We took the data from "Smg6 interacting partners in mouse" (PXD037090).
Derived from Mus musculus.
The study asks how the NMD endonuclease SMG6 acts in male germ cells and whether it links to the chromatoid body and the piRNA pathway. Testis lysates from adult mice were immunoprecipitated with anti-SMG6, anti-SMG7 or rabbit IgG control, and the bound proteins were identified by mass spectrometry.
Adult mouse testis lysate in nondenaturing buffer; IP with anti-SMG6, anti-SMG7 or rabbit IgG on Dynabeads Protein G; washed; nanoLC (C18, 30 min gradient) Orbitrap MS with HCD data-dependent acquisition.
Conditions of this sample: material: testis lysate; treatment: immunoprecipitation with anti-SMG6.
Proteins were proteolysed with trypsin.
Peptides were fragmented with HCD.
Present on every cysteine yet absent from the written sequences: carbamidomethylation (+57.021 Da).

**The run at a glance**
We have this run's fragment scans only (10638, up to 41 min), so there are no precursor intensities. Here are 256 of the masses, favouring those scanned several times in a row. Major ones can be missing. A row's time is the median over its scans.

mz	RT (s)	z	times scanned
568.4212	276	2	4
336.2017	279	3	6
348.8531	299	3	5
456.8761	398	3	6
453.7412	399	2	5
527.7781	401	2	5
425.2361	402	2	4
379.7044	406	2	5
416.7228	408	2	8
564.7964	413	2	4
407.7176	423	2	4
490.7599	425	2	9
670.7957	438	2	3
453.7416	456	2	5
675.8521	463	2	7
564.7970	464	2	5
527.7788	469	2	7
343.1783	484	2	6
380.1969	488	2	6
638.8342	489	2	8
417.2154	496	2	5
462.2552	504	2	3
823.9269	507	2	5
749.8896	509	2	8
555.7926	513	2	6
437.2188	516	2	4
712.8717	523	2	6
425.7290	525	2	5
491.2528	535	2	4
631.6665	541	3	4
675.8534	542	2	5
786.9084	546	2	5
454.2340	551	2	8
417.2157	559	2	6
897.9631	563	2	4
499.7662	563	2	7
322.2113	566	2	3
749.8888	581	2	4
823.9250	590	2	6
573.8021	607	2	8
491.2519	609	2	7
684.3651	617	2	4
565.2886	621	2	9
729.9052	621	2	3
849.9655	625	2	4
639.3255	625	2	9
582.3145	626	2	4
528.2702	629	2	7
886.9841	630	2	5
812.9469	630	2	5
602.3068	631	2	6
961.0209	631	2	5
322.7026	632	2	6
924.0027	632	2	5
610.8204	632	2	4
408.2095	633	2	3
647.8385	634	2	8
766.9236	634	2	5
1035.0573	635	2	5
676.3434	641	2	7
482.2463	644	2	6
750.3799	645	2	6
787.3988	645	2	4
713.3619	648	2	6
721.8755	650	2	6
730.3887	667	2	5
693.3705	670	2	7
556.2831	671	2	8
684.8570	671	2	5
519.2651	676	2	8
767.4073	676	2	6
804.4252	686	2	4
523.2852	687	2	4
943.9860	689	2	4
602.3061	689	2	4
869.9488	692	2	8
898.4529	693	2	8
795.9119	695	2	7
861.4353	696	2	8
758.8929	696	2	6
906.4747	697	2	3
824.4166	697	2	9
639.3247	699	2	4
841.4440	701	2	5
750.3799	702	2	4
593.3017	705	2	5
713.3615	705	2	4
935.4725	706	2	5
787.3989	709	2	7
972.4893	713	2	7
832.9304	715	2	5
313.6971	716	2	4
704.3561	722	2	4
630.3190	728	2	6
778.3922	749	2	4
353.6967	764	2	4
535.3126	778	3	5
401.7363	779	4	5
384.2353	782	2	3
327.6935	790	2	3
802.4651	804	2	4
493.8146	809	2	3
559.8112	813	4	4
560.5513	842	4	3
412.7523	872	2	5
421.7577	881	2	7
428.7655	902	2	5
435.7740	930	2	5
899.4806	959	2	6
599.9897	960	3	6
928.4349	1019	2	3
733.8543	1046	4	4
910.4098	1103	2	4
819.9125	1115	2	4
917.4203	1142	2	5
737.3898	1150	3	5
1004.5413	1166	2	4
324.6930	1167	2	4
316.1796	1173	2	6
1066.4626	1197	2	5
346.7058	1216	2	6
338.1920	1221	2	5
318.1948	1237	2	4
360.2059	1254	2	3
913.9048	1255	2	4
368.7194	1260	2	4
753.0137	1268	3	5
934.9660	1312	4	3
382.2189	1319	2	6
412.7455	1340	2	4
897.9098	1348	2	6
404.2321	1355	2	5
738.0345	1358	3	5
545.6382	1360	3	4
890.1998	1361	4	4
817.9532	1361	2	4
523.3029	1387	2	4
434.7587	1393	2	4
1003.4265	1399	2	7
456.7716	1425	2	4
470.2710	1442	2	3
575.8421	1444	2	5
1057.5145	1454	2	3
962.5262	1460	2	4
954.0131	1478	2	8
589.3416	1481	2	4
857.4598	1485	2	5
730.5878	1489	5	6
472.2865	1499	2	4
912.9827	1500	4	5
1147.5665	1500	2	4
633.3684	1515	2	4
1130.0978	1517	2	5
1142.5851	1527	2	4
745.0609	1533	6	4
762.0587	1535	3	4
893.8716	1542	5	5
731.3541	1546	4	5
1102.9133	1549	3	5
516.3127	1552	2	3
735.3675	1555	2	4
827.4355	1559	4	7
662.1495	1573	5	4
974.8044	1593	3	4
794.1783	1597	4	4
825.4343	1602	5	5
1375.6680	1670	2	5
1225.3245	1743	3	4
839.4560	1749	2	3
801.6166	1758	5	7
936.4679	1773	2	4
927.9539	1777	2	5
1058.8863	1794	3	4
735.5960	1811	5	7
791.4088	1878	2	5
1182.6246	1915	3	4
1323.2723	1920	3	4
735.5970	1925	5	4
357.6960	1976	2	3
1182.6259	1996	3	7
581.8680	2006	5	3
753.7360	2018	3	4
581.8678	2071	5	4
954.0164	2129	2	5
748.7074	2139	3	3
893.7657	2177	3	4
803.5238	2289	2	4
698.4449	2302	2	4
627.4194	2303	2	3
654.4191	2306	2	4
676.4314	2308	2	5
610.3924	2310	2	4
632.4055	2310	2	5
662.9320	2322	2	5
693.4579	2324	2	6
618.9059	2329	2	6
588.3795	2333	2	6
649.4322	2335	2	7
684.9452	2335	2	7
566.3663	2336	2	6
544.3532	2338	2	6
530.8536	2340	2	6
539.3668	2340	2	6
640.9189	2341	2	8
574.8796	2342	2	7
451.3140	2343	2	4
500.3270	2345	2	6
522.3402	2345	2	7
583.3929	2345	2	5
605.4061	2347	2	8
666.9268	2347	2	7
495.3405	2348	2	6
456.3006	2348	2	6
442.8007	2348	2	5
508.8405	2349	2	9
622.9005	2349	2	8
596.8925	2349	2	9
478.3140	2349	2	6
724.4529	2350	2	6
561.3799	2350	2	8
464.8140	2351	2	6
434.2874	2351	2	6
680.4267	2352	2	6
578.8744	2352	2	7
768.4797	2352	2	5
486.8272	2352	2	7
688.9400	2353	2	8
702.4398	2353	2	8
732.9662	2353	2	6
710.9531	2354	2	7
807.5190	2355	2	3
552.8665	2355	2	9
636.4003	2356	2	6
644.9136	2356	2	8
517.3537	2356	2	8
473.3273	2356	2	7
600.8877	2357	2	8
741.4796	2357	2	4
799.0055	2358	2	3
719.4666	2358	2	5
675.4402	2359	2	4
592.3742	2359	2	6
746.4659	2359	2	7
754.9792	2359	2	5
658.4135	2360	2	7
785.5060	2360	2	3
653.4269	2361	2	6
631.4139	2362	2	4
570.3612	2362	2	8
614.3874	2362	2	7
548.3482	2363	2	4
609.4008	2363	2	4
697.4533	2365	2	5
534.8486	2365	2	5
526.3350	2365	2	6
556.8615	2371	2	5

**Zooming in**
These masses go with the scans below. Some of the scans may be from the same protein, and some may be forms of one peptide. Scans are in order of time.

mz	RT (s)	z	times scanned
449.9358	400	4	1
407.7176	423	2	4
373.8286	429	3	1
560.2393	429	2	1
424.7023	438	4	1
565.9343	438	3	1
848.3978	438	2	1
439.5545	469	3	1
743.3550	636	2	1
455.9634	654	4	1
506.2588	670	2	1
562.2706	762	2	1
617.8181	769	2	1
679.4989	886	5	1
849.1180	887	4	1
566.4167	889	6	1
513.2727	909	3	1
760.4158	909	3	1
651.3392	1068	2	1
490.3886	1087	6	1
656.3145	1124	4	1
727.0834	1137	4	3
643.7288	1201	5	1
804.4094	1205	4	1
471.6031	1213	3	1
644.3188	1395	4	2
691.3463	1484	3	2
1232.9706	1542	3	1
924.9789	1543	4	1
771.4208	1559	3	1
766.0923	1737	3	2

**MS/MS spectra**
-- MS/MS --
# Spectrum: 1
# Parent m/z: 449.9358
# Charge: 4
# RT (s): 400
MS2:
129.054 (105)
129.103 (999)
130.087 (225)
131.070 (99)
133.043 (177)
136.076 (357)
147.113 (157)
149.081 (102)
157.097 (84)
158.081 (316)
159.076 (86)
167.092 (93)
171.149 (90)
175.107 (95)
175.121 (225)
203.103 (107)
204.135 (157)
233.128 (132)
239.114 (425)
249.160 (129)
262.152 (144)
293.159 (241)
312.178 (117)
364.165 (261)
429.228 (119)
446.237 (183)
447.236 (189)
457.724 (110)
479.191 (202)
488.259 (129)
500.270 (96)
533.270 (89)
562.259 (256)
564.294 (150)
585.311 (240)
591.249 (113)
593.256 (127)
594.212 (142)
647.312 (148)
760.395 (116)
Fragment assignments: 147.11 (y1); 204.14 (y2); 364.17 (y3); 479.19 (y4); 239.11 (b2); 457.72 (b8^2+); 129.10 (y1-18); 130.09 (y1-17); 593.26 (b10-18^2+); 133.04 (imm C(cam)); 136.08 (imm Y)
Assignment: THTGEKPYECDDCGK
Match confidence: 99%
Protein: Zinc finger protein with KRAB and SCAN domains 3 (Zkscan3, Q91VW9)

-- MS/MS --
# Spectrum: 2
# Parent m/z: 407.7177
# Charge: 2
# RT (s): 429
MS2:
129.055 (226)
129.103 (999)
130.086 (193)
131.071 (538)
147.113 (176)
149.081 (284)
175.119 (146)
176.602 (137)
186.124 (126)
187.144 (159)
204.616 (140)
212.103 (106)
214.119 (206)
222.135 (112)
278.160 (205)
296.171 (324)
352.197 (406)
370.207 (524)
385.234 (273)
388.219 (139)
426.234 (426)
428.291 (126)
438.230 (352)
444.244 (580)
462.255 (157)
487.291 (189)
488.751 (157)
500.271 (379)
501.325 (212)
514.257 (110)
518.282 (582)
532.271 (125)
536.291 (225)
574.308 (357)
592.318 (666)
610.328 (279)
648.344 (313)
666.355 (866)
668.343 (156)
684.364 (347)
Fragment assignments: 175.12 (y1); 186.12 (b2)
Assignment: KGPEMPR
Match confidence: 45%
Protein: Serine/threonine-protein kinase LMTK3 (Lmtk3, Q5XJV6), if the peptide is right

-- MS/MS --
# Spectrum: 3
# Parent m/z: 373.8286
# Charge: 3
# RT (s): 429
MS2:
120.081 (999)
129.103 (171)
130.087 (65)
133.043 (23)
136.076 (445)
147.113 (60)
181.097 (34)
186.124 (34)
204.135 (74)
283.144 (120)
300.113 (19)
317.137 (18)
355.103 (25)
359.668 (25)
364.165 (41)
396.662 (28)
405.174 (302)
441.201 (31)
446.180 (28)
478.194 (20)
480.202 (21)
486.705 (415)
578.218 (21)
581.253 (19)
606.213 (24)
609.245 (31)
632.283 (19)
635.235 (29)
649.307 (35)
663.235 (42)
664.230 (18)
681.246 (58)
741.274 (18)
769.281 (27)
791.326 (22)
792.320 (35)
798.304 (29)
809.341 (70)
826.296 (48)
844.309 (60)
Fragment assignments: 147.11 (y1); 204.14 (y2); 364.17 (y3); 649.31 (y5); 809.34 (y6); 405.17 (y6^2+); 486.71 (y7^2+); 129.10 (y1-18); 130.09 (y1-17); 186.12 (y2-18); 632.28 (y5-17); 791.33 (y6-18); 792.32 (y6-17); 396.66 (y6-17^2+); 478.19 (y7-17^2+); 283.14 (a2); 317.14 (int(CR)); 446.18 (int(CRE)); 480.20 (int(YCR)); 606.21 (int(CREC)); 609.25 (int(YCRE)); 120.08 (imm F); 133.04 (imm C(cam)); 136.08 (imm Y)
Assignment: FYCRECGK
Match confidence: 99%
Protein: Zinc finger protein with KRAB and SCAN domains 3 (Zkscan3, Q91VW9)

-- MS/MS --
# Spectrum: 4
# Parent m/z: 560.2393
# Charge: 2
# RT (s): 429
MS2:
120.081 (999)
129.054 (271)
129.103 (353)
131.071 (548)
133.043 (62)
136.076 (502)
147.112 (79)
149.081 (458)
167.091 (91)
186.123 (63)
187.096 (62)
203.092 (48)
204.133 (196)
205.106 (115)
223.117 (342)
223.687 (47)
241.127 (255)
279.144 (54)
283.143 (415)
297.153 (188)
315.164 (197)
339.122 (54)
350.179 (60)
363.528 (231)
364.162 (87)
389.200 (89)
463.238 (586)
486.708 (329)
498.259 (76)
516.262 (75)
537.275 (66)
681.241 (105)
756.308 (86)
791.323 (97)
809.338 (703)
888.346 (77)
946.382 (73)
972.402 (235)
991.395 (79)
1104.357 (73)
The same neutral mass as scan 3, at another charge and at about the same time. The peaks in common include scan 3's y1, y2, y3, y6 and y7^2+.
Fragment assignments: 147.11 (y1); 204.13 (y2); 364.16 (y3); 809.34 (y6); 972.40 (y7); 486.71 (y7^2+); 756.31 (b5); 129.10 (y1-18); 186.12 (y2-18); 791.32 (y6-18); 283.14 (a2); 120.08 (imm F); 133.04 (imm C(cam)); 136.08 (imm Y)
Assignment: FYCRECGK
Match confidence: 98%
Protein: Zinc finger protein with KRAB and SCAN domains 3 (Zkscan3, Q91VW9)

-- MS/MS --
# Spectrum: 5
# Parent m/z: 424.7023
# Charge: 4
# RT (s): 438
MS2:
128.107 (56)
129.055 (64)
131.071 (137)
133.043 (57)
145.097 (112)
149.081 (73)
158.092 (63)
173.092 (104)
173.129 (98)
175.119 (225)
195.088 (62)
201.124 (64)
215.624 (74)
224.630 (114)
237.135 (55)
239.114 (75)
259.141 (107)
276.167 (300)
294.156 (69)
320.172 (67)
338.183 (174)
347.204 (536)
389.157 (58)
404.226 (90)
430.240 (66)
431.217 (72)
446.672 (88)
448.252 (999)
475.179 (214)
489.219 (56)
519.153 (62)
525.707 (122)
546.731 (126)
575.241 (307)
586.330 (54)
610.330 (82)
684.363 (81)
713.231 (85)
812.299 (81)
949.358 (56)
Fragment assignments: 175.12 (y1); 276.17 (y2); 347.20 (y3); 448.25 (y4); 224.63 (y4^2+); 201.12 (b2); 338.18 (b3); 489.22 (b9^2+); 546.73 (b10^2+); 575.24 (b11^2+); 158.09 (y1-17); 259.14 (y2-17); 430.24 (y4-18); 215.62 (y4-18^2+); 586.33 (y6-18); 320.17 (b3-18); 173.13 (a2); 145.10 (int(TA-28)); 173.09 (int(TA)); 195.09 (int(GH)); 237.14 (int(HV)); 239.11 (int(TH)); 294.16 (int(HVG)); 431.22 (int(HVGH)); 133.04 (imm C(cam))
Assignment: VTHVGHCGEDGVTATR
Match confidence: 99%
Protein: Zinc finger protein with KRAB and SCAN domains 3 (Zkscan3, Q91VW9)

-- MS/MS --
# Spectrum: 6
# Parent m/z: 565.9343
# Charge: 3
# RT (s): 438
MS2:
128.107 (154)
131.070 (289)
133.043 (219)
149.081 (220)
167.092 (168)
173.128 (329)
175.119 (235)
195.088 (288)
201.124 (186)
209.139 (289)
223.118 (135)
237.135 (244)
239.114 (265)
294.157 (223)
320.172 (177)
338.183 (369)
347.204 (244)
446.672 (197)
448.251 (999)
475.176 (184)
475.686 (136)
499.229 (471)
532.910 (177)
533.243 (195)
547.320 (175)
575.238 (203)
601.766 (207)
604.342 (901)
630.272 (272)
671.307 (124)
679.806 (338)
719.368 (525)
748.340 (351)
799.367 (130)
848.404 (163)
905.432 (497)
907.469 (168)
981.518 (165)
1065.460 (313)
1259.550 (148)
The same neutral mass as scan 5, in a different charge state and at about the same time. Recurring here: scan 5's b2, b3, b11^2+, y1, y3 and y4.
Fragment assignments: 175.12 (y1); 347.20 (y3); 448.25 (y4); 547.32 (y5); 604.34 (y6); 719.37 (y7); 848.40 (y8); 905.43 (y9); 1065.46 (y10); 601.77 (y11^2+); 1259.55 (y12); 630.27 (y12^2+); 679.81 (y13^2+); 748.34 (y14^2+); 499.23 (y14^3+); 532.91 (y15^3+); 201.12 (b2); 338.18 (b3); 575.24 (b11^2+); 320.17 (b3-18); 173.13 (a2); 167.09 (int(GH-28)); 195.09 (int(GH)); 209.14 (int(HV-28)); 237.14 (int(HV)); 239.11 (int(TH)); 294.16 (int(HVG)); 133.04 (imm C(cam)); 533.24 (y15^3+ M+1)
Assignment: VTHVGHCGEDGVTATR
Match confidence: 99%
Protein: Zinc finger protein with KRAB and SCAN domains 3 (Zkscan3, Q91VW9)

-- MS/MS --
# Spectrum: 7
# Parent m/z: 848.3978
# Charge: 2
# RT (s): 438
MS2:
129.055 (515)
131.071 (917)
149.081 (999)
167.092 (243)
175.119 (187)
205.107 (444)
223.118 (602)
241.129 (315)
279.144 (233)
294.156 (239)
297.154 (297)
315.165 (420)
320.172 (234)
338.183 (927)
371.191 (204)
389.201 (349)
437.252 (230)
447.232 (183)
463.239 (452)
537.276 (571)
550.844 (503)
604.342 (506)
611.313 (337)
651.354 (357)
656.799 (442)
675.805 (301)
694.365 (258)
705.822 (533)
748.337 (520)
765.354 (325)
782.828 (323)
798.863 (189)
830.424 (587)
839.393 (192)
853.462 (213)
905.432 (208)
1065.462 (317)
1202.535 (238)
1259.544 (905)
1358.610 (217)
The same neutral mass as scan 6, in a different charge state and at about the same time. The peaks in common include scan 6's b3, y1, y6, y9, y10, y12 and y14^2+.
Fragment assignments: 175.12 (y1); 604.34 (y6); 905.43 (y9); 1065.46 (y10); 1259.54 (y12); 1358.61 (y13); 748.34 (y14^2+); 798.86 (y15^2+); 338.18 (b3); 437.25 (b4); 320.17 (b3-18); 839.39 (precursor-18^2+); 294.16 (int(HVG))
Assignment: VTHVGHCGEDGVTATR
Match confidence: 99%
Protein: Zinc finger protein with KRAB and SCAN domains 3 (Zkscan3, Q91VW9)

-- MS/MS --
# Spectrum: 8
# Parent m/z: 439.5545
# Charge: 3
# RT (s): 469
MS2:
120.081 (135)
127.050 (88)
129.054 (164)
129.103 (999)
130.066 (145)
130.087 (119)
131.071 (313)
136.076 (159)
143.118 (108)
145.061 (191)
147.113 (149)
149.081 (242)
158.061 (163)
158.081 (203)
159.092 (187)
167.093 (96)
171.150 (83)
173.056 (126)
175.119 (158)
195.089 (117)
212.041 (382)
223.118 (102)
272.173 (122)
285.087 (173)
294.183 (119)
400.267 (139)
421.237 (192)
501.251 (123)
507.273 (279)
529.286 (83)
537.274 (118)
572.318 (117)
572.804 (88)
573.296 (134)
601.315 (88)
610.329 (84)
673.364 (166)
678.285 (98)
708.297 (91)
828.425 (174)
Fragment assignments: 147.11 (y1); 294.18 (y2); 828.43 (y6); 529.29 (y8^2+); 572.80 (y9^2+); 601.32 (y10^2+); 173.06 (b2); 129.10 (y1-18); 130.09 (y1-17); 145.06 (a2); 120.08 (imm F); 136.08 (imm Y)
Assignment: DGSTKYNEKFK
Match confidence: 99%
Protein: Immunoglobulin heavy variable 1-85 (Ighv1-85, A0A075B5Y6)

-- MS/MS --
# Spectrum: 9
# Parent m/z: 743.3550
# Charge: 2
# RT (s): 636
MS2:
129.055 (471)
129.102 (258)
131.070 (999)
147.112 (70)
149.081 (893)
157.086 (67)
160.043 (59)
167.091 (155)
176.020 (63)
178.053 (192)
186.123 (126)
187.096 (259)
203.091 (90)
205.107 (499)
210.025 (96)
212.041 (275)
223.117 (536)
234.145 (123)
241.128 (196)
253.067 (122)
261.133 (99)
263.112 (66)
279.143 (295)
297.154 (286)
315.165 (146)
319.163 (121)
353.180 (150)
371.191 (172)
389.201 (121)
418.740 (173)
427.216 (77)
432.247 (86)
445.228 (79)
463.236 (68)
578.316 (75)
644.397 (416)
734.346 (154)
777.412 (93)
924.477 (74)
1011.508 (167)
Fragment assignments: 147.11 (y1); 234.15 (y2); 578.32 (y6); 777.41 (y8); 924.48 (y9); 1011.51 (y10); 129.10 (y1-18); 734.35 (precursor-18^2+)
Assignment: ECGKSFAQSSGLSK
Match confidence: 90%
Protein: Zinc finger protein with KRAB and SCAN domains 3 (Zkscan3, Q91VW9)

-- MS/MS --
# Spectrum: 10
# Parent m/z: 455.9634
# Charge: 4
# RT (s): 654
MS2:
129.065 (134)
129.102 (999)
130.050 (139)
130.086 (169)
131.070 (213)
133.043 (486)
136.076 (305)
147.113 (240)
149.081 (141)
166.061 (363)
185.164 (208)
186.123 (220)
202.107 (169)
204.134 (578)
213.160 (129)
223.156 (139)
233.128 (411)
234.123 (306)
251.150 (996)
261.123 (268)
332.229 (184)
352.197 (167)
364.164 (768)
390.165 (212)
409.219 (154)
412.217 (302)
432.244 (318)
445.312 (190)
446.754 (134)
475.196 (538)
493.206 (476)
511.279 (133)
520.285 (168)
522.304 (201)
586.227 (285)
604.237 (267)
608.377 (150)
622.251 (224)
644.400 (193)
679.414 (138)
Fragment assignments: 147.11 (y1); 204.13 (y2); 364.16 (y3); 493.21 (y4); 622.25 (y5); 586.23 (y9^2+); 251.15 (b2); 352.20 (b3); 409.22 (b4); 522.30 (b5); 520.29 (b9^2+); 129.10 (y1-18); 130.09 (y1-17); 186.12 (y2-18); 475.20 (y4-18); 604.24 (y5-18); 446.75 (b8-18^2+); 511.28 (b9-18^2+); 223.16 (a2); 233.13 (int(PY-28)); 261.12 (int(PY)); 390.17 (int(PYE)); 133.04 (imm C(cam)); 136.08 (imm Y)
Assignment: IHTGLKPYECEECGK
Match confidence: 99%
Protein: Zinc finger protein with KRAB and SCAN domains 3 (Zkscan3, Q91VW9)

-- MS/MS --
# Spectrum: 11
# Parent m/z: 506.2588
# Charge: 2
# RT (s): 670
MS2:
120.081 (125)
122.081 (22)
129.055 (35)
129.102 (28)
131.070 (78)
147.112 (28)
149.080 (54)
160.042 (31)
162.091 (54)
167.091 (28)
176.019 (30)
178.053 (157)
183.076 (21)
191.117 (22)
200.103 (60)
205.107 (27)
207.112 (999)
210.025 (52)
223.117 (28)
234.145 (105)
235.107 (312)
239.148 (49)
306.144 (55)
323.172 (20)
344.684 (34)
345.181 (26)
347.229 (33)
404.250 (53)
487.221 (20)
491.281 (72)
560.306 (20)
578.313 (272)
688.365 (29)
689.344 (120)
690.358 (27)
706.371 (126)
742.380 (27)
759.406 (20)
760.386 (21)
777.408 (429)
Compared with scan 9, this peptide measures about 474.19 Da lighter. The peaks in common include scan 9's y1, y2, y6 and y8.
Fragment assignments: 147.11 (y1); 234.15 (y2); 347.23 (y3); 404.25 (y4); 491.28 (y5); 578.31 (y6); 706.37 (y7); 777.41 (y8); 235.11 (b2); 306.14 (b3); 129.10 (y1-18); 560.31 (y6-18); 688.37 (y7-18); 689.34 (y7-17); 344.68 (y7-18^2+); 760.39 (y8-17); 207.11 (a2); 200.10 (int(AQ)); 120.08 (imm F)
Assignment: SFAQSSGLSK
Match confidence: 99%
Protein: Zinc finger protein with KRAB and SCAN domains 3 (Zkscan3, Q91VW9)

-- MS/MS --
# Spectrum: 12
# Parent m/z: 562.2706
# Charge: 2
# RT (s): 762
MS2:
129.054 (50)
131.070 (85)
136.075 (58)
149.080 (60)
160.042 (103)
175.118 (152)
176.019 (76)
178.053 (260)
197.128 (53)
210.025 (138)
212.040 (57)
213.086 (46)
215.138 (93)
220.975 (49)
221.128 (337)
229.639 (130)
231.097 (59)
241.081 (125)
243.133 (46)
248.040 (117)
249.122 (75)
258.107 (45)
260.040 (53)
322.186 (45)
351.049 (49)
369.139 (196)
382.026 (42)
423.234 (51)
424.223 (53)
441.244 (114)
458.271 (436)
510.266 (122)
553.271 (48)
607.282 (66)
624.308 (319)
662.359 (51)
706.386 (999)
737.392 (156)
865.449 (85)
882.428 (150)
Fragment assignments: 175.12 (y1); 322.19 (y2); 423.23 (y3); 510.27 (y4); 624.31 (y5); 737.39 (y6); 865.45 (y7); 607.28 (y5-17); 424.22 (y7-18^2+); 241.08 (b2-18); 369.14 (b3-18); 231.10 (a2); 553.27 (precursor-18^2+)
Assignment: EEQINSTFR
Match confidence: 99%
Protein: a variant or close relative of Ig gamma-1 chain C region, membrane-bound form (Ighg1, P01869)

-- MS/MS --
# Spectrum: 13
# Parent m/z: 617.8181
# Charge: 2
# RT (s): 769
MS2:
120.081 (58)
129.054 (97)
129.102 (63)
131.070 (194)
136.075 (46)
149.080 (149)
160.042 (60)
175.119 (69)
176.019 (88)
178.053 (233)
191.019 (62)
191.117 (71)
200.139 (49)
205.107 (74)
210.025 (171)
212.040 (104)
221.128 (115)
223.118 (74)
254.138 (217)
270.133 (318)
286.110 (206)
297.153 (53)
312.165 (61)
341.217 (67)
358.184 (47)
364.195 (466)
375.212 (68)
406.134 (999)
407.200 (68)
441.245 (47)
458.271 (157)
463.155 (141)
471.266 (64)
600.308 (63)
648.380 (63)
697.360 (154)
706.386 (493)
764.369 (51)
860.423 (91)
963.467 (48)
Fragment assignments: 175.12 (y1); 471.27 (y5); 600.31 (y6); 697.36 (y7); 860.42 (y8); 375.21 (b3); 764.37 (b6); 963.47 (b9); 312.17 (y3-17); 358.18 (b3-17); 191.12 (a2); 120.08 (imm F); 136.08 (imm Y)
Assignment: AFRYPEAAGPR
Match confidence: 99%
Protein: Zinc finger protein with KRAB and SCAN domains 3 (Zkscan3, Q91VW9)

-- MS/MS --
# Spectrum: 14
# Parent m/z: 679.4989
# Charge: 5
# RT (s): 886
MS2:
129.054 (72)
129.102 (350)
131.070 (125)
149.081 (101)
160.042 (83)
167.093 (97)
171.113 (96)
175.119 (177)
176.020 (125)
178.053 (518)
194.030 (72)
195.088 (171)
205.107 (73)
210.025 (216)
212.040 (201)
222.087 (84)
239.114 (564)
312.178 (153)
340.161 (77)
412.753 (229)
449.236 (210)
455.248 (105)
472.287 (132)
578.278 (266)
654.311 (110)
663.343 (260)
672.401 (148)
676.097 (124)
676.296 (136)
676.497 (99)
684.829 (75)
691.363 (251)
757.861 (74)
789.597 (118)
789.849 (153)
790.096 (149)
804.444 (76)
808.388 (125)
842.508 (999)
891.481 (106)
Fragment assignments: 175.12 (y1); 312.18 (y2); 449.24 (y3); 578.28 (y4); 691.36 (y5); 804.44 (y6); 891.48 (y7); 757.86 (y12^2+); 808.39 (y13^2+); 239.11 (b2); 340.16 (b3); 676.10 (precursor-17^5+); 676.30 (precursor-17^5+ M+1); 676.50 (precursor-17^5+ M+2)
Assignment: THTGEKPYECDDCGKTFTQSCSLLEHHR
Match confidence: 90%
Protein: Zinc finger protein with KRAB and SCAN domains 3 (Zkscan3, Q91VW9)

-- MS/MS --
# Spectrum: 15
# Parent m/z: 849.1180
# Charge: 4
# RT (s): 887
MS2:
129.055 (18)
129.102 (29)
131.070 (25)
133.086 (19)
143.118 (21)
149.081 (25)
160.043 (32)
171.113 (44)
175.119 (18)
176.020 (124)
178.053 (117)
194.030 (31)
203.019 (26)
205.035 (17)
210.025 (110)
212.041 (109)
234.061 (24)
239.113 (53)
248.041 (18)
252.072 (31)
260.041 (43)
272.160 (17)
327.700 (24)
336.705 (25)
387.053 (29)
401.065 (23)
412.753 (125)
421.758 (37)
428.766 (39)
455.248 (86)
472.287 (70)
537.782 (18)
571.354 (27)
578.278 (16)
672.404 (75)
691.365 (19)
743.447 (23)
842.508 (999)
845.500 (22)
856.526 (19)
Same neutral mass as scan 14, in a different charge state and at about the same time. Shared peaks include that scan's b2, y1, y4 and y5.
Fragment assignments: 175.12 (y1); 578.28 (y4); 691.37 (y5); 239.11 (b2)
Assignment: THTGEKPYECDDCGKTFTQSCSLLEHHR
Match confidence: 60%
Protein: Zinc finger protein with KRAB and SCAN domains 3 (Zkscan3, Q91VW9), if the peptide is right

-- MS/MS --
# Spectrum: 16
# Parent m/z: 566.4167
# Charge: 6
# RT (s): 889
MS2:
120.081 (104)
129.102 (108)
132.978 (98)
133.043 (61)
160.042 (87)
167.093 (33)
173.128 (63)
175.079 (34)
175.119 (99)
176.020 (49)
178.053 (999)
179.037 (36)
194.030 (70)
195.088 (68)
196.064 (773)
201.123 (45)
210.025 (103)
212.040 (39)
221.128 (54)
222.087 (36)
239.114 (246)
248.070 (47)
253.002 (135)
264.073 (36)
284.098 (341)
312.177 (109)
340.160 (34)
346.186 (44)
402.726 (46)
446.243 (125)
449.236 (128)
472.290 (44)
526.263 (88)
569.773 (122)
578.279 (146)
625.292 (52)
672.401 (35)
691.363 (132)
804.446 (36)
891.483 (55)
Same neutral mass as scan 14, at another charge and at about the same time. Shared peaks include scan 14's b3, y1, y2, y3, y4, y5, y6 and y7.
Fragment assignments: 175.12 (y1); 312.18 (y2); 449.24 (y3); 578.28 (y4); 691.36 (y5); 346.19 (y5^2+); 804.45 (y6); 402.73 (y6^2+); 891.48 (y7); 446.24 (y7^2+); 526.26 (y8^2+); 569.77 (y9^2+); 239.11 (b2); 340.16 (b3); 625.29 (y10-17^2+); 120.08 (imm F); 133.04 (imm C(cam))
Assignment: THTGEKPYECDDCGKTFTQSCSLLEHHR
Match confidence: 90%
Protein: Zinc finger protein with KRAB and SCAN domains 3 (Zkscan3, Q91VW9)

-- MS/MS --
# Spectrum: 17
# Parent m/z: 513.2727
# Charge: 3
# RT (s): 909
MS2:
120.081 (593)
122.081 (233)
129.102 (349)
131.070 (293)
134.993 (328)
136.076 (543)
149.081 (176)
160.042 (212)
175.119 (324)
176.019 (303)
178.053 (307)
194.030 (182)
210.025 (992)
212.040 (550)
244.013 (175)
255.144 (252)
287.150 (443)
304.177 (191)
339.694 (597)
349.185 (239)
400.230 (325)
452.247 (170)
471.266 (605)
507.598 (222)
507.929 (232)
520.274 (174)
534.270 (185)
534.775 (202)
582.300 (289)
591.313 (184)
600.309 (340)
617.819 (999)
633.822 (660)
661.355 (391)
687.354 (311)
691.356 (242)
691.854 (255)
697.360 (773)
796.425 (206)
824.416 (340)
Compared with scan 13, the neutral mass is about 303.17 Da heavier. Recurring here: that scan's y1, y5, y6 and y7.
Fragment assignments: 175.12 (y1); 400.23 (y4); 471.27 (y5); 600.31 (y6); 697.36 (y7); 349.19 (y7^2+); 582.30 (y10^2+); 617.82 (y11^2+); 304.18 (b2); 339.69 (b5^2+); 534.27 (b8^2+); 633.82 (b11^2+); 255.14 (y2-17); 687.35 (y12-17^2+); 287.15 (b2-17); 661.36 (b5-17); 824.42 (b6-17); 507.60 (precursor-17^3+); 120.08 (imm F); 136.08 (imm Y); 507.93 (precursor-17^3+ M+1); 534.78 (b8^2+ M+1)
Assignment: FRAFRYPEAAGPR
Match confidence: 99%
Protein: Zinc finger protein with KRAB and SCAN domains 3 (Zkscan3, Q91VW9)

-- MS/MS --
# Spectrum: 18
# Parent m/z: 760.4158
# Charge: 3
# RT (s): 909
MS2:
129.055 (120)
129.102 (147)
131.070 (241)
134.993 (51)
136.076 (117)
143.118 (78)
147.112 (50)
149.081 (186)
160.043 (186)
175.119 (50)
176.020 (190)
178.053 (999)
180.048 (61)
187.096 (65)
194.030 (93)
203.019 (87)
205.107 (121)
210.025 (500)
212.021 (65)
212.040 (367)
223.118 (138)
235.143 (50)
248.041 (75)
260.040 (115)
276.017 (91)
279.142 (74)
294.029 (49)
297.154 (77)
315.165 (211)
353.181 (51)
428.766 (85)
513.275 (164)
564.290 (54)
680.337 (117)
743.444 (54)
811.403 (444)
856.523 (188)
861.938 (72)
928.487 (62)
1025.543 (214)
Fragment assignments: -
Assignment: unknown

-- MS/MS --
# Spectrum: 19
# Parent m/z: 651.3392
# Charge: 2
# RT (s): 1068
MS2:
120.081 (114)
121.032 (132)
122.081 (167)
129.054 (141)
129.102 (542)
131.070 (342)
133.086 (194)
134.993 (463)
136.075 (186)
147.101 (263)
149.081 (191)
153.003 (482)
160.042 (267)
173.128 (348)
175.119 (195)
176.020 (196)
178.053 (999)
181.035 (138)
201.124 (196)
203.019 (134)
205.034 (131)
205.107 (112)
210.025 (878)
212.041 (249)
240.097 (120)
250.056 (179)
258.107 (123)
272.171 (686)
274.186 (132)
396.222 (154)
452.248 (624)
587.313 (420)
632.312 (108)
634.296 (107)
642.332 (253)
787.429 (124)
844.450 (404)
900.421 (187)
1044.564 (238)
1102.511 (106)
Fragment assignments: 175.12 (y1); 274.19 (y2); 587.31 (y5); 787.43 (y7); 844.45 (y8); 1044.56 (y10); 258.11 (b2); 240.10 (b2-18); 642.33 (precursor-18^2+)
Assignment: QESLGSLPSEVR
Match confidence: 99%
Protein: Zinc finger protein with KRAB and SCAN domains 3 (Zkscan3, Q91VW9)

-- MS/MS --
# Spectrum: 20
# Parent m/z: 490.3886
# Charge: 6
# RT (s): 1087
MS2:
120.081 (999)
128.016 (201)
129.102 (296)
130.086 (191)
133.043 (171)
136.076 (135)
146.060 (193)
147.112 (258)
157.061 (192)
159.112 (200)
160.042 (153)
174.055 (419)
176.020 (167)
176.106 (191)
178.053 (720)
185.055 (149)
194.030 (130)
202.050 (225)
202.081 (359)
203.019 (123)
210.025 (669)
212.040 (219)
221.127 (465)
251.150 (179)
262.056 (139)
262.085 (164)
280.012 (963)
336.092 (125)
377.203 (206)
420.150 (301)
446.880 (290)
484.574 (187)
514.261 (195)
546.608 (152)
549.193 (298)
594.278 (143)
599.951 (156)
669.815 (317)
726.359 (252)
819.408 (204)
Fragment assignments: 147.11 (y1); 377.20 (y3); 514.26 (y4); 669.82 (y11^2+); 446.88 (y11^3+); 726.36 (y12^2+); 484.57 (y12^3+); 819.41 (y14^2+); 546.61 (y14^3+); 599.95 (y15^3+); 202.08 (b2); 420.15 (b3); 549.19 (b4); 129.10 (y1-18); 130.09 (y1-17); 185.06 (b2-17); 251.15 (int(LH)); 262.09 (int(TC)); 120.08 (imm F); 133.04 (imm C(cam))
Assignment: SNW(diox)EAGNTFTCSVLHEGLHNHHTEK
Match confidence: 40%
Protein: Ig gamma-1 chain C region, membrane-bound form (Ighg1, P01869), if the peptide is right

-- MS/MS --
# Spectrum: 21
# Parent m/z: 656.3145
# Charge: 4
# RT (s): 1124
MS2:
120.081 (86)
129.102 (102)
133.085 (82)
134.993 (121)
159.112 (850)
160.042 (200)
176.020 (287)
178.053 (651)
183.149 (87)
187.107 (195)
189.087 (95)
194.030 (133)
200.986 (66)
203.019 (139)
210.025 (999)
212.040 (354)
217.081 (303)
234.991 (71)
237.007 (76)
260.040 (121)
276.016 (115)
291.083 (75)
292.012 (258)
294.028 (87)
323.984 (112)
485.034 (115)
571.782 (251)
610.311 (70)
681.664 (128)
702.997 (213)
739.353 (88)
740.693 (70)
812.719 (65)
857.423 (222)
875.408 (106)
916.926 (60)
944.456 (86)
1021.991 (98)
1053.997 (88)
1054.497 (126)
Fragment assignments: 610.31 (y4); 739.35 (y5); 875.41 (y13^2+); 1054.00 (y16^2+); 703.00 (y16^3+); 740.69 (y17^3+); 812.72 (y19^3+); 187.11 (b2); 1021.99 (y16-64^2+); 159.11 (a2); 120.08 (imm F); 1054.50 (y16^2+ M+1)
Assignment: SVSELPIM(ox)HQDW(diox)LNGKEFKCR
Match confidence: 35%
Protein: Ig gamma-1 chain C region, membrane-bound form (Ighg1, P01869), if the peptide is right

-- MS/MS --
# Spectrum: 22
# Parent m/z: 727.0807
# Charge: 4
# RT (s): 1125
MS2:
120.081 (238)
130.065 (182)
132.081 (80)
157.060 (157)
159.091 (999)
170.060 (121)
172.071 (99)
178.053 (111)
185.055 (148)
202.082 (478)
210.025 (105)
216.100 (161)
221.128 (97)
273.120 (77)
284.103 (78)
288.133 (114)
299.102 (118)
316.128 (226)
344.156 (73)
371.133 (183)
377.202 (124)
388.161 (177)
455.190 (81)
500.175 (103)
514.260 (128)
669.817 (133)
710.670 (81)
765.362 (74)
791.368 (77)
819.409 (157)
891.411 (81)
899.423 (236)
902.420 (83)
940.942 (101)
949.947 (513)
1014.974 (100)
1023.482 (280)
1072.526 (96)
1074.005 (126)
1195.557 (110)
Fragment assignments: 377.20 (y3); 514.26 (y4); 765.36 (y6); 902.42 (y7); 1072.53 (y9); 669.82 (y11^2+); 819.41 (y14^2+); 899.42 (y15^2+); 949.95 (y16^2+); 1023.48 (y17^2+); 1074.01 (y18^2+); 202.08 (b2); 388.16 (b3); 940.94 (y16-18^2+); 1014.97 (y17-17^2+); 185.06 (b2-17); 371.13 (b3-17); 500.18 (b4-17); 172.07 (int(GN)); 273.12 (int(GNT)); 288.13 (int(WE-28)); 316.13 (int(WE)); 344.16 (int(AGNT)); 120.08 (imm F); 159.09 (imm W)
Assignment: SNWEAGNTFTCSVLHEGLHNHHTEK
Match confidence: 99%
Protein: Ig gamma-1 chain C region, membrane-bound form (Ighg1, P01869)

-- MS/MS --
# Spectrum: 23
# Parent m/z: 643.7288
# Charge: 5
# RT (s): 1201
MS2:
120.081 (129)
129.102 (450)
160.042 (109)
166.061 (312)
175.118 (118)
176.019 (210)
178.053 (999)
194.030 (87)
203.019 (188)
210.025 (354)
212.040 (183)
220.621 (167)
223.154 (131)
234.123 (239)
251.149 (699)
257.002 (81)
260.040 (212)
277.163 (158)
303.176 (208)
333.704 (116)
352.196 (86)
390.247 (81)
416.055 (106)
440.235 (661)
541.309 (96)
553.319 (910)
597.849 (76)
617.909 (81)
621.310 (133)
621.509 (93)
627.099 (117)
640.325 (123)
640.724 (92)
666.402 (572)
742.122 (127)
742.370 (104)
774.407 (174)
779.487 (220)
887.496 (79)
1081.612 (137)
Fragment assignments: 175.12 (y1); 303.18 (y2); 440.24 (y3); 220.62 (y3^2+); 553.32 (y4); 277.16 (y4^2+); 666.40 (y5); 333.70 (y5^2+); 779.49 (y6); 390.25 (y6^2+); 1081.61 (y10); 541.31 (y10^2+); 597.85 (y11^2+); 251.15 (b2); 352.20 (b3); 223.15 (a2); 640.33 (precursor-17^5+); 120.08 (imm F)
Assignment: IHTGLKPYECEECGKAFIGSSALIIHQR
Match confidence: 90%
Protein: Zinc finger protein with KRAB and SCAN domains 3 (Zkscan3, Q91VW9)

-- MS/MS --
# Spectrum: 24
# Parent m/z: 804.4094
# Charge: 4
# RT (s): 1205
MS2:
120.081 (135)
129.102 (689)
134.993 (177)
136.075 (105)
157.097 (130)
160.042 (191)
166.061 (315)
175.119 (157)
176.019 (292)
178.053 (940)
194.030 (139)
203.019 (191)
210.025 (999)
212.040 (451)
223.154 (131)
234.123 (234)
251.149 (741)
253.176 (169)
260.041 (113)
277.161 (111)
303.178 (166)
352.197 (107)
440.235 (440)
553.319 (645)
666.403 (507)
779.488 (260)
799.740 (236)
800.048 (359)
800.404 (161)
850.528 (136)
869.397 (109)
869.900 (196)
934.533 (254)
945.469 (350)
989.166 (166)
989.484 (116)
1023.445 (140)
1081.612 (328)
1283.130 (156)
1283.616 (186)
The same neutral mass as scan 23, in a different charge state and at about the same time. Recurring here: scan 23's y1, y2, y3, y4, y4^2+, y5, y6 and y10.
Fragment assignments: 175.12 (y1); 303.18 (y2); 440.24 (y3); 553.32 (y4); 277.16 (y4^2+); 666.40 (y5); 779.49 (y6); 850.53 (y7); 1081.61 (y10); 251.15 (b2); 352.20 (b3); 223.15 (a2); 120.08 (imm F); 136.08 (imm Y)
Assignment: IHTGLKPYECEECGKAFIGSSALIIHQR
Match confidence: 90%
Protein: Zinc finger protein with KRAB and SCAN domains 3 (Zkscan3, Q91VW9)

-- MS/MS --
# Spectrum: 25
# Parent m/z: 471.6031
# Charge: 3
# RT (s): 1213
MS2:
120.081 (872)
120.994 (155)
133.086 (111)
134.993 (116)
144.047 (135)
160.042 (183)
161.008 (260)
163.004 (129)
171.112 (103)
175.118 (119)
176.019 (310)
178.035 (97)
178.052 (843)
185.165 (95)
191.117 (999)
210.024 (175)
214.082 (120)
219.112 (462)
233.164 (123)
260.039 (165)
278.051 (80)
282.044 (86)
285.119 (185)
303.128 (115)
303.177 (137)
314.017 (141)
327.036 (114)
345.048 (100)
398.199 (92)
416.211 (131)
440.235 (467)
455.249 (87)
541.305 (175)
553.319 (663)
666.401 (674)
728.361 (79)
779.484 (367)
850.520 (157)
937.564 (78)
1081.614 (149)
Relative to scan 23, the neutral mass is about 1801.82 Da lighter. The peaks in common include that scan's y1, y2, y3, y4, y5, y6, y10 and y10^2+.
Fragment assignments: 175.12 (y1); 303.18 (y2); 440.24 (y3); 553.32 (y4); 666.40 (y5); 779.48 (y6); 850.52 (y7); 1081.61 (y10); 541.31 (y10^2+); 219.11 (b2); 191.12 (a2); 171.11 (int(IG)); 303.13 (int(GSSA)); 120.08 (imm F)
Assignment: AFIGSSALIIHQR
Match confidence: 99%
Protein: Zinc finger protein with KRAB and SCAN domains 3 (Zkscan3, Q91VW9)

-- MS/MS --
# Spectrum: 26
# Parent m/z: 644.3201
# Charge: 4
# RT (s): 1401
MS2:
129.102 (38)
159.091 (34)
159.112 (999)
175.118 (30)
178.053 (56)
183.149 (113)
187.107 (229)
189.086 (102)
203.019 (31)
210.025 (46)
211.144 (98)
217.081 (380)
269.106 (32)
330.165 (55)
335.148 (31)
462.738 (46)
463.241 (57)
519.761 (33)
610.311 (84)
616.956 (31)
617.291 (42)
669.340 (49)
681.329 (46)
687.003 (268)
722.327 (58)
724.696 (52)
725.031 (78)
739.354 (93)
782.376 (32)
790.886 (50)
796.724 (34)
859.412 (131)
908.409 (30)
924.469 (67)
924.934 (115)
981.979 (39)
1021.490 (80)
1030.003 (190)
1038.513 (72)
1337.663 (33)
Fragment assignments: 175.12 (y1); 335.15 (y2); 463.24 (y3); 610.31 (y4); 739.35 (y5); 924.47 (y7); 462.74 (y7^2+); 1038.51 (y8); 519.76 (y8^2+); 1337.66 (y10); 669.34 (y10^2+); 790.89 (y12^2+); 859.41 (y13^2+); 924.93 (y14^2+); 616.96 (y14^3+); 1030.00 (y16^2+); 687.00 (y16^3+); 724.70 (y17^3+); 796.72 (y19^3+); 187.11 (b2); 722.33 (y5-17); 1021.49 (y8-17); 782.38 (y12-17^2+); 159.11 (a2); 183.15 (int(LP-28)); 189.09 (int(SE-28)); 211.14 (int(LP)); 217.08 (int(SE)); 269.11 (int(MH)); 330.17 (int(SEL)); 159.09 (imm W); 617.29 (y14^3+ M+1); 725.03 (y17^3+ M+1)
Assignment: SVSELPIMHQDWLNGKEFKCR
Match confidence: 99%
Protein: Ig gamma-1 chain C region, membrane-bound form (Ighg1, P01869)

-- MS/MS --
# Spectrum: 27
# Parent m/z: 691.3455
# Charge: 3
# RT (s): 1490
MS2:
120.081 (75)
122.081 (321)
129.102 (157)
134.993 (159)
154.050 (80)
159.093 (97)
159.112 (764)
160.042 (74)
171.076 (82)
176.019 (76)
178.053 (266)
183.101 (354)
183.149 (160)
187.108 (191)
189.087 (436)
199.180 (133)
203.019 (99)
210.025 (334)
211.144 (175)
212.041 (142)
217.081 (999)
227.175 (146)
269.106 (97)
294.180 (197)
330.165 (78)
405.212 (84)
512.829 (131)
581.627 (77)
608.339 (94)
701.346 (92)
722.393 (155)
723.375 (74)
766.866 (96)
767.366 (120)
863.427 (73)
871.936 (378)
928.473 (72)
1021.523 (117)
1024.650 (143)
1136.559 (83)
Fragment assignments: 294.18 (y2); 608.34 (y5); 701.35 (y11^2+); 766.87 (y12^2+); 871.94 (y14^2+); 581.63 (y14^3+); 928.47 (y15^2+); 217.08 (b2); 330.17 (b3); 129.10 (y1-18); 405.21 (y3-18); 863.43 (y14-17^2+); 189.09 (a2); 183.15 (int(LP-28)); 211.14 (int(LP)); 269.11 (int(MH)); 120.08 (imm F); 159.09 (imm W); 767.37 (y12^2+ M+1)
Assignment: SELPIMHQDWLNGKEFK
Match confidence: 99%
Protein: Ig gamma-1 chain C region, membrane-bound form (Ighg1, P01869)

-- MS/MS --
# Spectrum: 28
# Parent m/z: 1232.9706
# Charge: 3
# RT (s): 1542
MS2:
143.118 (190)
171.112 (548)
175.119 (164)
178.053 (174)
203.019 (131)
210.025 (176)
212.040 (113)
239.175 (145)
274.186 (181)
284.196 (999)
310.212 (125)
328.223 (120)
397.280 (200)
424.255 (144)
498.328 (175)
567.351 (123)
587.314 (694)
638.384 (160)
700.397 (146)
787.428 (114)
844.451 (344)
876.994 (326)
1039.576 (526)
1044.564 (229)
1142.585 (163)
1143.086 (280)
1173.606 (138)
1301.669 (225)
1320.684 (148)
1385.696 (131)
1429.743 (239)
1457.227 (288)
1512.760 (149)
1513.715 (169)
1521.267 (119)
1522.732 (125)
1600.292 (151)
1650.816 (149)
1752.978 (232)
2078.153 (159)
Against scan 19, the neutral mass is about 2395.23 Da heavier. Recurring here: that scan's y1, y2, y5, y7, y8 and y10.
Fragment assignments: 175.12 (y1); 274.19 (y2); 587.31 (y5); 700.40 (y6); 787.43 (y7); 844.45 (y8); 1044.56 (y10); 1173.61 (y11); 1301.67 (y12); 1752.98 (y16); 876.99 (y16^2+); 2078.15 (y19); 1039.58 (y19^2+); 1320.68 (y24^2+); 1457.23 (y27^2+); 1521.27 (y28^2+); 1600.29 (y30^2+); 1650.82 (y31^2+); 171.11 (b2); 284.20 (b3); 397.28 (b4); 498.33 (b5); 567.35 (b6-18); 638.38 (b7-18); 143.12 (a2); 310.21 (int(LLT-18)); 328.22 (int(LLT))
Assignment: AVLLTSAQGSESSQMEPVEPLLKQESLGSLPSEVR
Match confidence: 99%
Protein: Zinc finger protein with KRAB and SCAN domains 3 (Zkscan3, Q91VW9)

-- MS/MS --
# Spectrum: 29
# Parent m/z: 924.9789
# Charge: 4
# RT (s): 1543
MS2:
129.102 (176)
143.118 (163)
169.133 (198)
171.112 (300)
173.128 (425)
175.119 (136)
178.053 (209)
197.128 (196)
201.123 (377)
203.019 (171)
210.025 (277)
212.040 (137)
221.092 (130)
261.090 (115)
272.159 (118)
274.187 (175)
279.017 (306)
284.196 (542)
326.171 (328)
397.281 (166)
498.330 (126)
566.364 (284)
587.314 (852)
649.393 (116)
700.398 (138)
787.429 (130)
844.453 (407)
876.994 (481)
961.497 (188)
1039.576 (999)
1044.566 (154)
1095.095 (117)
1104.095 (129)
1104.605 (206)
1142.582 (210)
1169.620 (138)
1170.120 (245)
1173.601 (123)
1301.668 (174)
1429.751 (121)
Same neutral mass as scan 28, in a different charge state and at about the same time. Recurring here: scan 28's y6, y7, y8, y10, y11, y12, y16^2+ and y19^2+.
Fragment assignments: 175.12 (y1); 274.19 (y2); 587.31 (y5); 700.40 (y6); 787.43 (y7); 844.45 (y8); 1044.57 (y10); 1173.60 (y11); 1301.67 (y12); 1429.75 (y13); 876.99 (y16^2+); 1039.58 (y19^2+); 1104.10 (y20^2+); 1169.62 (y21^2+); 171.11 (b2); 284.20 (b3); 397.28 (b4); 498.33 (b5); 1095.10 (y20-18^2+); 143.12 (a2); 169.13 (int(PV-28)); 173.13 (int(SL-28)); 197.13 (int(PV)); 201.12 (int(SL)); 261.09 (int(ME)); 326.17 (int(EPV)); 649.39 (int(PVEPLL)); 1104.61 (y20^2+ M+1); 1170.12 (y21^2+ M+1)
Assignment: AVLLTSAQGSESSQMEPVEPLLKQESLGSLPSEVR
Match confidence: 99%
Protein: Zinc finger protein with KRAB and SCAN domains 3 (Zkscan3, Q91VW9)

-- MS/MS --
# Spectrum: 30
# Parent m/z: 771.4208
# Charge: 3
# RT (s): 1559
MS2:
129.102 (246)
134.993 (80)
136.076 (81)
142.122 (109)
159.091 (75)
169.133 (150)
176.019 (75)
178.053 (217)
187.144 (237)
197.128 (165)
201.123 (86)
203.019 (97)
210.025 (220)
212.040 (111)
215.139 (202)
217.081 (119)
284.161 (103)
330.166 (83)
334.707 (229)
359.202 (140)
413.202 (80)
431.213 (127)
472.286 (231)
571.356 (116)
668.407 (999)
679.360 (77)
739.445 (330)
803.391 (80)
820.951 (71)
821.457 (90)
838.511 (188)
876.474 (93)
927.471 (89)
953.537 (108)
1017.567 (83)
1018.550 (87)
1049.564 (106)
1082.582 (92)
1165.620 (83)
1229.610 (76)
Fragment assignments: 359.20 (y3); 472.29 (y4); 571.36 (y5); 668.41 (y6); 334.71 (y6^2+); 739.45 (y7); 838.51 (y8); 953.54 (y9); 1082.58 (y10); 1229.61 (y11); 679.36 (y12^2+); 820.95 (y15^2+); 1049.56 (y19^2+); 215.14 (b2); 431.21 (b4); 1165.62 (y11-64); 876.47 (y16-17^2+); 1017.57 (y19-64^2+); 197.13 (b2-18); 284.16 (b3-18); 413.20 (b4-18); 187.14 (a2); 201.12 (int(LS)); 217.08 (int(SE)); 330.17 (int(SEL)); 821.46 (y15^2+ M+1)
Assignment: LTSELQGLLKM(ox)EDVAPVLSPR
Match confidence: 99%
Protein: Zinc finger protein with KRAB and SCAN domains 3 (Zkscan3, Q91VW9)

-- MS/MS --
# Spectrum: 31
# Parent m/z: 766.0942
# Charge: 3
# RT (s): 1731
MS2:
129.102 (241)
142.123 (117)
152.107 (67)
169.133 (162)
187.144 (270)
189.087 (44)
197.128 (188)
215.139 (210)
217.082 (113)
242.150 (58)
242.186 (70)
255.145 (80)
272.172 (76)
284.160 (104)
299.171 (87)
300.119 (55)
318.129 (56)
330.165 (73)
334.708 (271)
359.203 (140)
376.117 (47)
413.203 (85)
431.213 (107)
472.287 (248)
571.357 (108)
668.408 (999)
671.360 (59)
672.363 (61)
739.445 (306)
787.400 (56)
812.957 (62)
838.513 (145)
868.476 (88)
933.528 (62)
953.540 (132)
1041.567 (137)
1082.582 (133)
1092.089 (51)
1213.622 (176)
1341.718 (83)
Relative to scan 30, the neutral mass is about 15.98 Da lighter. The peaks in common include scan 30's y4, y5, y6, y6^2+, y7, y8, y9 and y10. Moved by the same mass, divided by the ion's charge: scan 30's y11 to 1213.62, y12^2+ to 671.36, y15^2+ to 812.96, y19^2+ to 1041.57.
Fragment assignments: 272.17 (y2); 359.20 (y3); 472.29 (y4); 571.36 (y5); 668.41 (y6); 334.71 (y6^2+); 739.45 (y7); 838.51 (y8); 953.54 (y9); 1082.58 (y10); 1213.62 (y11); 1341.72 (y12); 671.36 (y12^2+); 812.96 (y15^2+); 933.53 (y17^2+); 1041.57 (y19^2+); 1092.09 (y20^2+); 215.14 (b2); 431.21 (b4); 255.15 (y2-17); 868.48 (y16-17^2+); 197.13 (b2-18); 284.16 (b3-18); 413.20 (b4-18); 187.14 (a2); 189.09 (int(TS)); 217.08 (int(SE)); 242.15 (int(LQ)); 242.19 (int(LK)); 299.17 (int(LQG)); 300.12 (int(TSE-18)); 318.13 (int(TSE)); 330.17 (int(SEL)); 376.12 (int(MED))
Assignment: LTSELQGLLKMEDVAPVLSPR
Match confidence: 99%
Protein: Zinc finger protein with KRAB and SCAN domains 3 (Zkscan3, Q91VW9)

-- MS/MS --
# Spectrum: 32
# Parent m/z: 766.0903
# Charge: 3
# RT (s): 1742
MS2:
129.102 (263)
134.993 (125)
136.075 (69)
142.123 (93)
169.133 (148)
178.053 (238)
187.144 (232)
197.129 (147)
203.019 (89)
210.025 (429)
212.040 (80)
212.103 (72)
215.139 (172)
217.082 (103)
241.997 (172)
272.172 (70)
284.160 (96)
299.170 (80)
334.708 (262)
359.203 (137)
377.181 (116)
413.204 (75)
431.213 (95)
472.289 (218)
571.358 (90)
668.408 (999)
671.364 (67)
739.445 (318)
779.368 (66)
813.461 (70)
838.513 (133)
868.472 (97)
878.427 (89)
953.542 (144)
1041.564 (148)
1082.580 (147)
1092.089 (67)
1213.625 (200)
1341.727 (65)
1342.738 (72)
The same precursor as scan 31 and at about the same time. The peaks in common include that scan's y8, y9, y10, y11, y12, y12^2+, y19^2+ and y20^2+.
Fragment assignments: 272.17 (y2); 359.20 (y3); 472.29 (y4); 571.36 (y5); 668.41 (y6); 334.71 (y6^2+); 739.45 (y7); 838.51 (y8); 953.54 (y9); 1082.58 (y10); 1213.63 (y11); 1341.73 (y12); 671.36 (y12^2+); 1041.56 (y19^2+); 1092.09 (y20^2+); 215.14 (b2); 431.21 (b4); 868.47 (y16-17^2+); 197.13 (b2-18); 284.16 (b3-18); 413.20 (b4-18); 187.14 (a2); 217.08 (int(SE)); 299.17 (int(LQG)); 1342.74 (y12 M+1)
Assignment: LTSELQGLLKMEDVAPVLSPR
Match confidence: 99%
Protein: Zinc finger protein with KRAB and SCAN domains 3 (Zkscan3, Q91VW9)

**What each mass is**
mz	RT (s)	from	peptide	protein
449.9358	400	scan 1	THTGEKPYECDDCGK	Zkscan3
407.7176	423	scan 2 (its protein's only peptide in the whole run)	KGPEMPR (only a guess)	Lmtk3, if the peptide is right (rests on one peptide)
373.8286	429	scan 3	FYCRECGK	Zkscan3
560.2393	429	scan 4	FYCRECGK	Zkscan3
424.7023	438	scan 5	VTHVGHCGEDGVTATR	Zkscan3
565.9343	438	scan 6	VTHVGHCGEDGVTATR	Zkscan3
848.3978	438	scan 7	VTHVGHCGEDGVTATR	Zkscan3
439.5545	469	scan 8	DGSTKYNEKFK	Ighv1-85
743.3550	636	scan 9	ECGKSFAQSSGLSK	Zkscan3
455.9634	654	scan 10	IHTGLKPYECEECGK	Zkscan3
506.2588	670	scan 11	SFAQSSGLSK	Zkscan3
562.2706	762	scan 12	EEQINSTFR	a variant or close relative of Ighg1
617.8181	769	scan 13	AFRYPEAAGPR	Zkscan3
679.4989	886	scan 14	THTGEKPYECDDCGKTFTQSCSLLEHHR	Zkscan3
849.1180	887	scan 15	THTGEKPYECDDCGKTFTQSCSLLEHHR (uncertain)	Zkscan3, if the peptide is right
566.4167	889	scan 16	THTGEKPYECDDCGKTFTQSCSLLEHHR	Zkscan3
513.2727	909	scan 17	FRAFRYPEAAGPR	Zkscan3
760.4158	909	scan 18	unknown	-
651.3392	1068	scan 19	QESLGSLPSEVR	Zkscan3
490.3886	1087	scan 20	SNW(diox)EAGNTFTCSVLHEGLHNHHTEK (only a guess)	Ighg1, if the peptide is right
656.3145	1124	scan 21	SVSELPIM(ox)HQDW(diox)LNGKEFKCR (only a guess)	Ighg1, if the peptide is right
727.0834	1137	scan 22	SNWEAGNTFTCSVLHEGLHNHHTEK	Ighg1
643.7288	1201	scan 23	IHTGLKPYECEECGKAFIGSSALIIHQR	Zkscan3
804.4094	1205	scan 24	IHTGLKPYECEECGKAFIGSSALIIHQR	Zkscan3
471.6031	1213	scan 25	AFIGSSALIIHQR	Zkscan3
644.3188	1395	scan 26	SVSELPIMHQDWLNGKEFKCR	Ighg1
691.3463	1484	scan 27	SELPIMHQDWLNGKEFK	Ighg1
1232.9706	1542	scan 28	AVLLTSAQGSESSQMEPVEPLLKQESLGSLPSEVR	Zkscan3
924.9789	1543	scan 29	AVLLTSAQGSESSQMEPVEPLLKQESLGSLPSEVR	Zkscan3
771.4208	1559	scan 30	LTSELQGLLKM(ox)EDVAPVLSPR	Zkscan3
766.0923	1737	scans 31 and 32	LTSELQGLLKMEDVAPVLSPR	Zkscan3

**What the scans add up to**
- Scans 1, 3, 4, 5, 6, 7, 9, 10, 11, 13, 14, 16, 17, 19, 23, 24, 25, 28, 29, 30, 31 and 32: 14 peptides of Zinc finger protein with KRAB and SCAN domains 3 (Zkscan3, Q91VW9). These scans cover residues 54-66, 154-225, 313-330, 334-361 and 390-417 of its 553 residues. Scan 15 may belong here too.
- Scans 12, 22, 26 and 27: 4 peptides of Ig gamma-1 chain C region, membrane-bound form (Ighg1, P01869) or of its close relatives. Scans 20 and 21 may belong here too.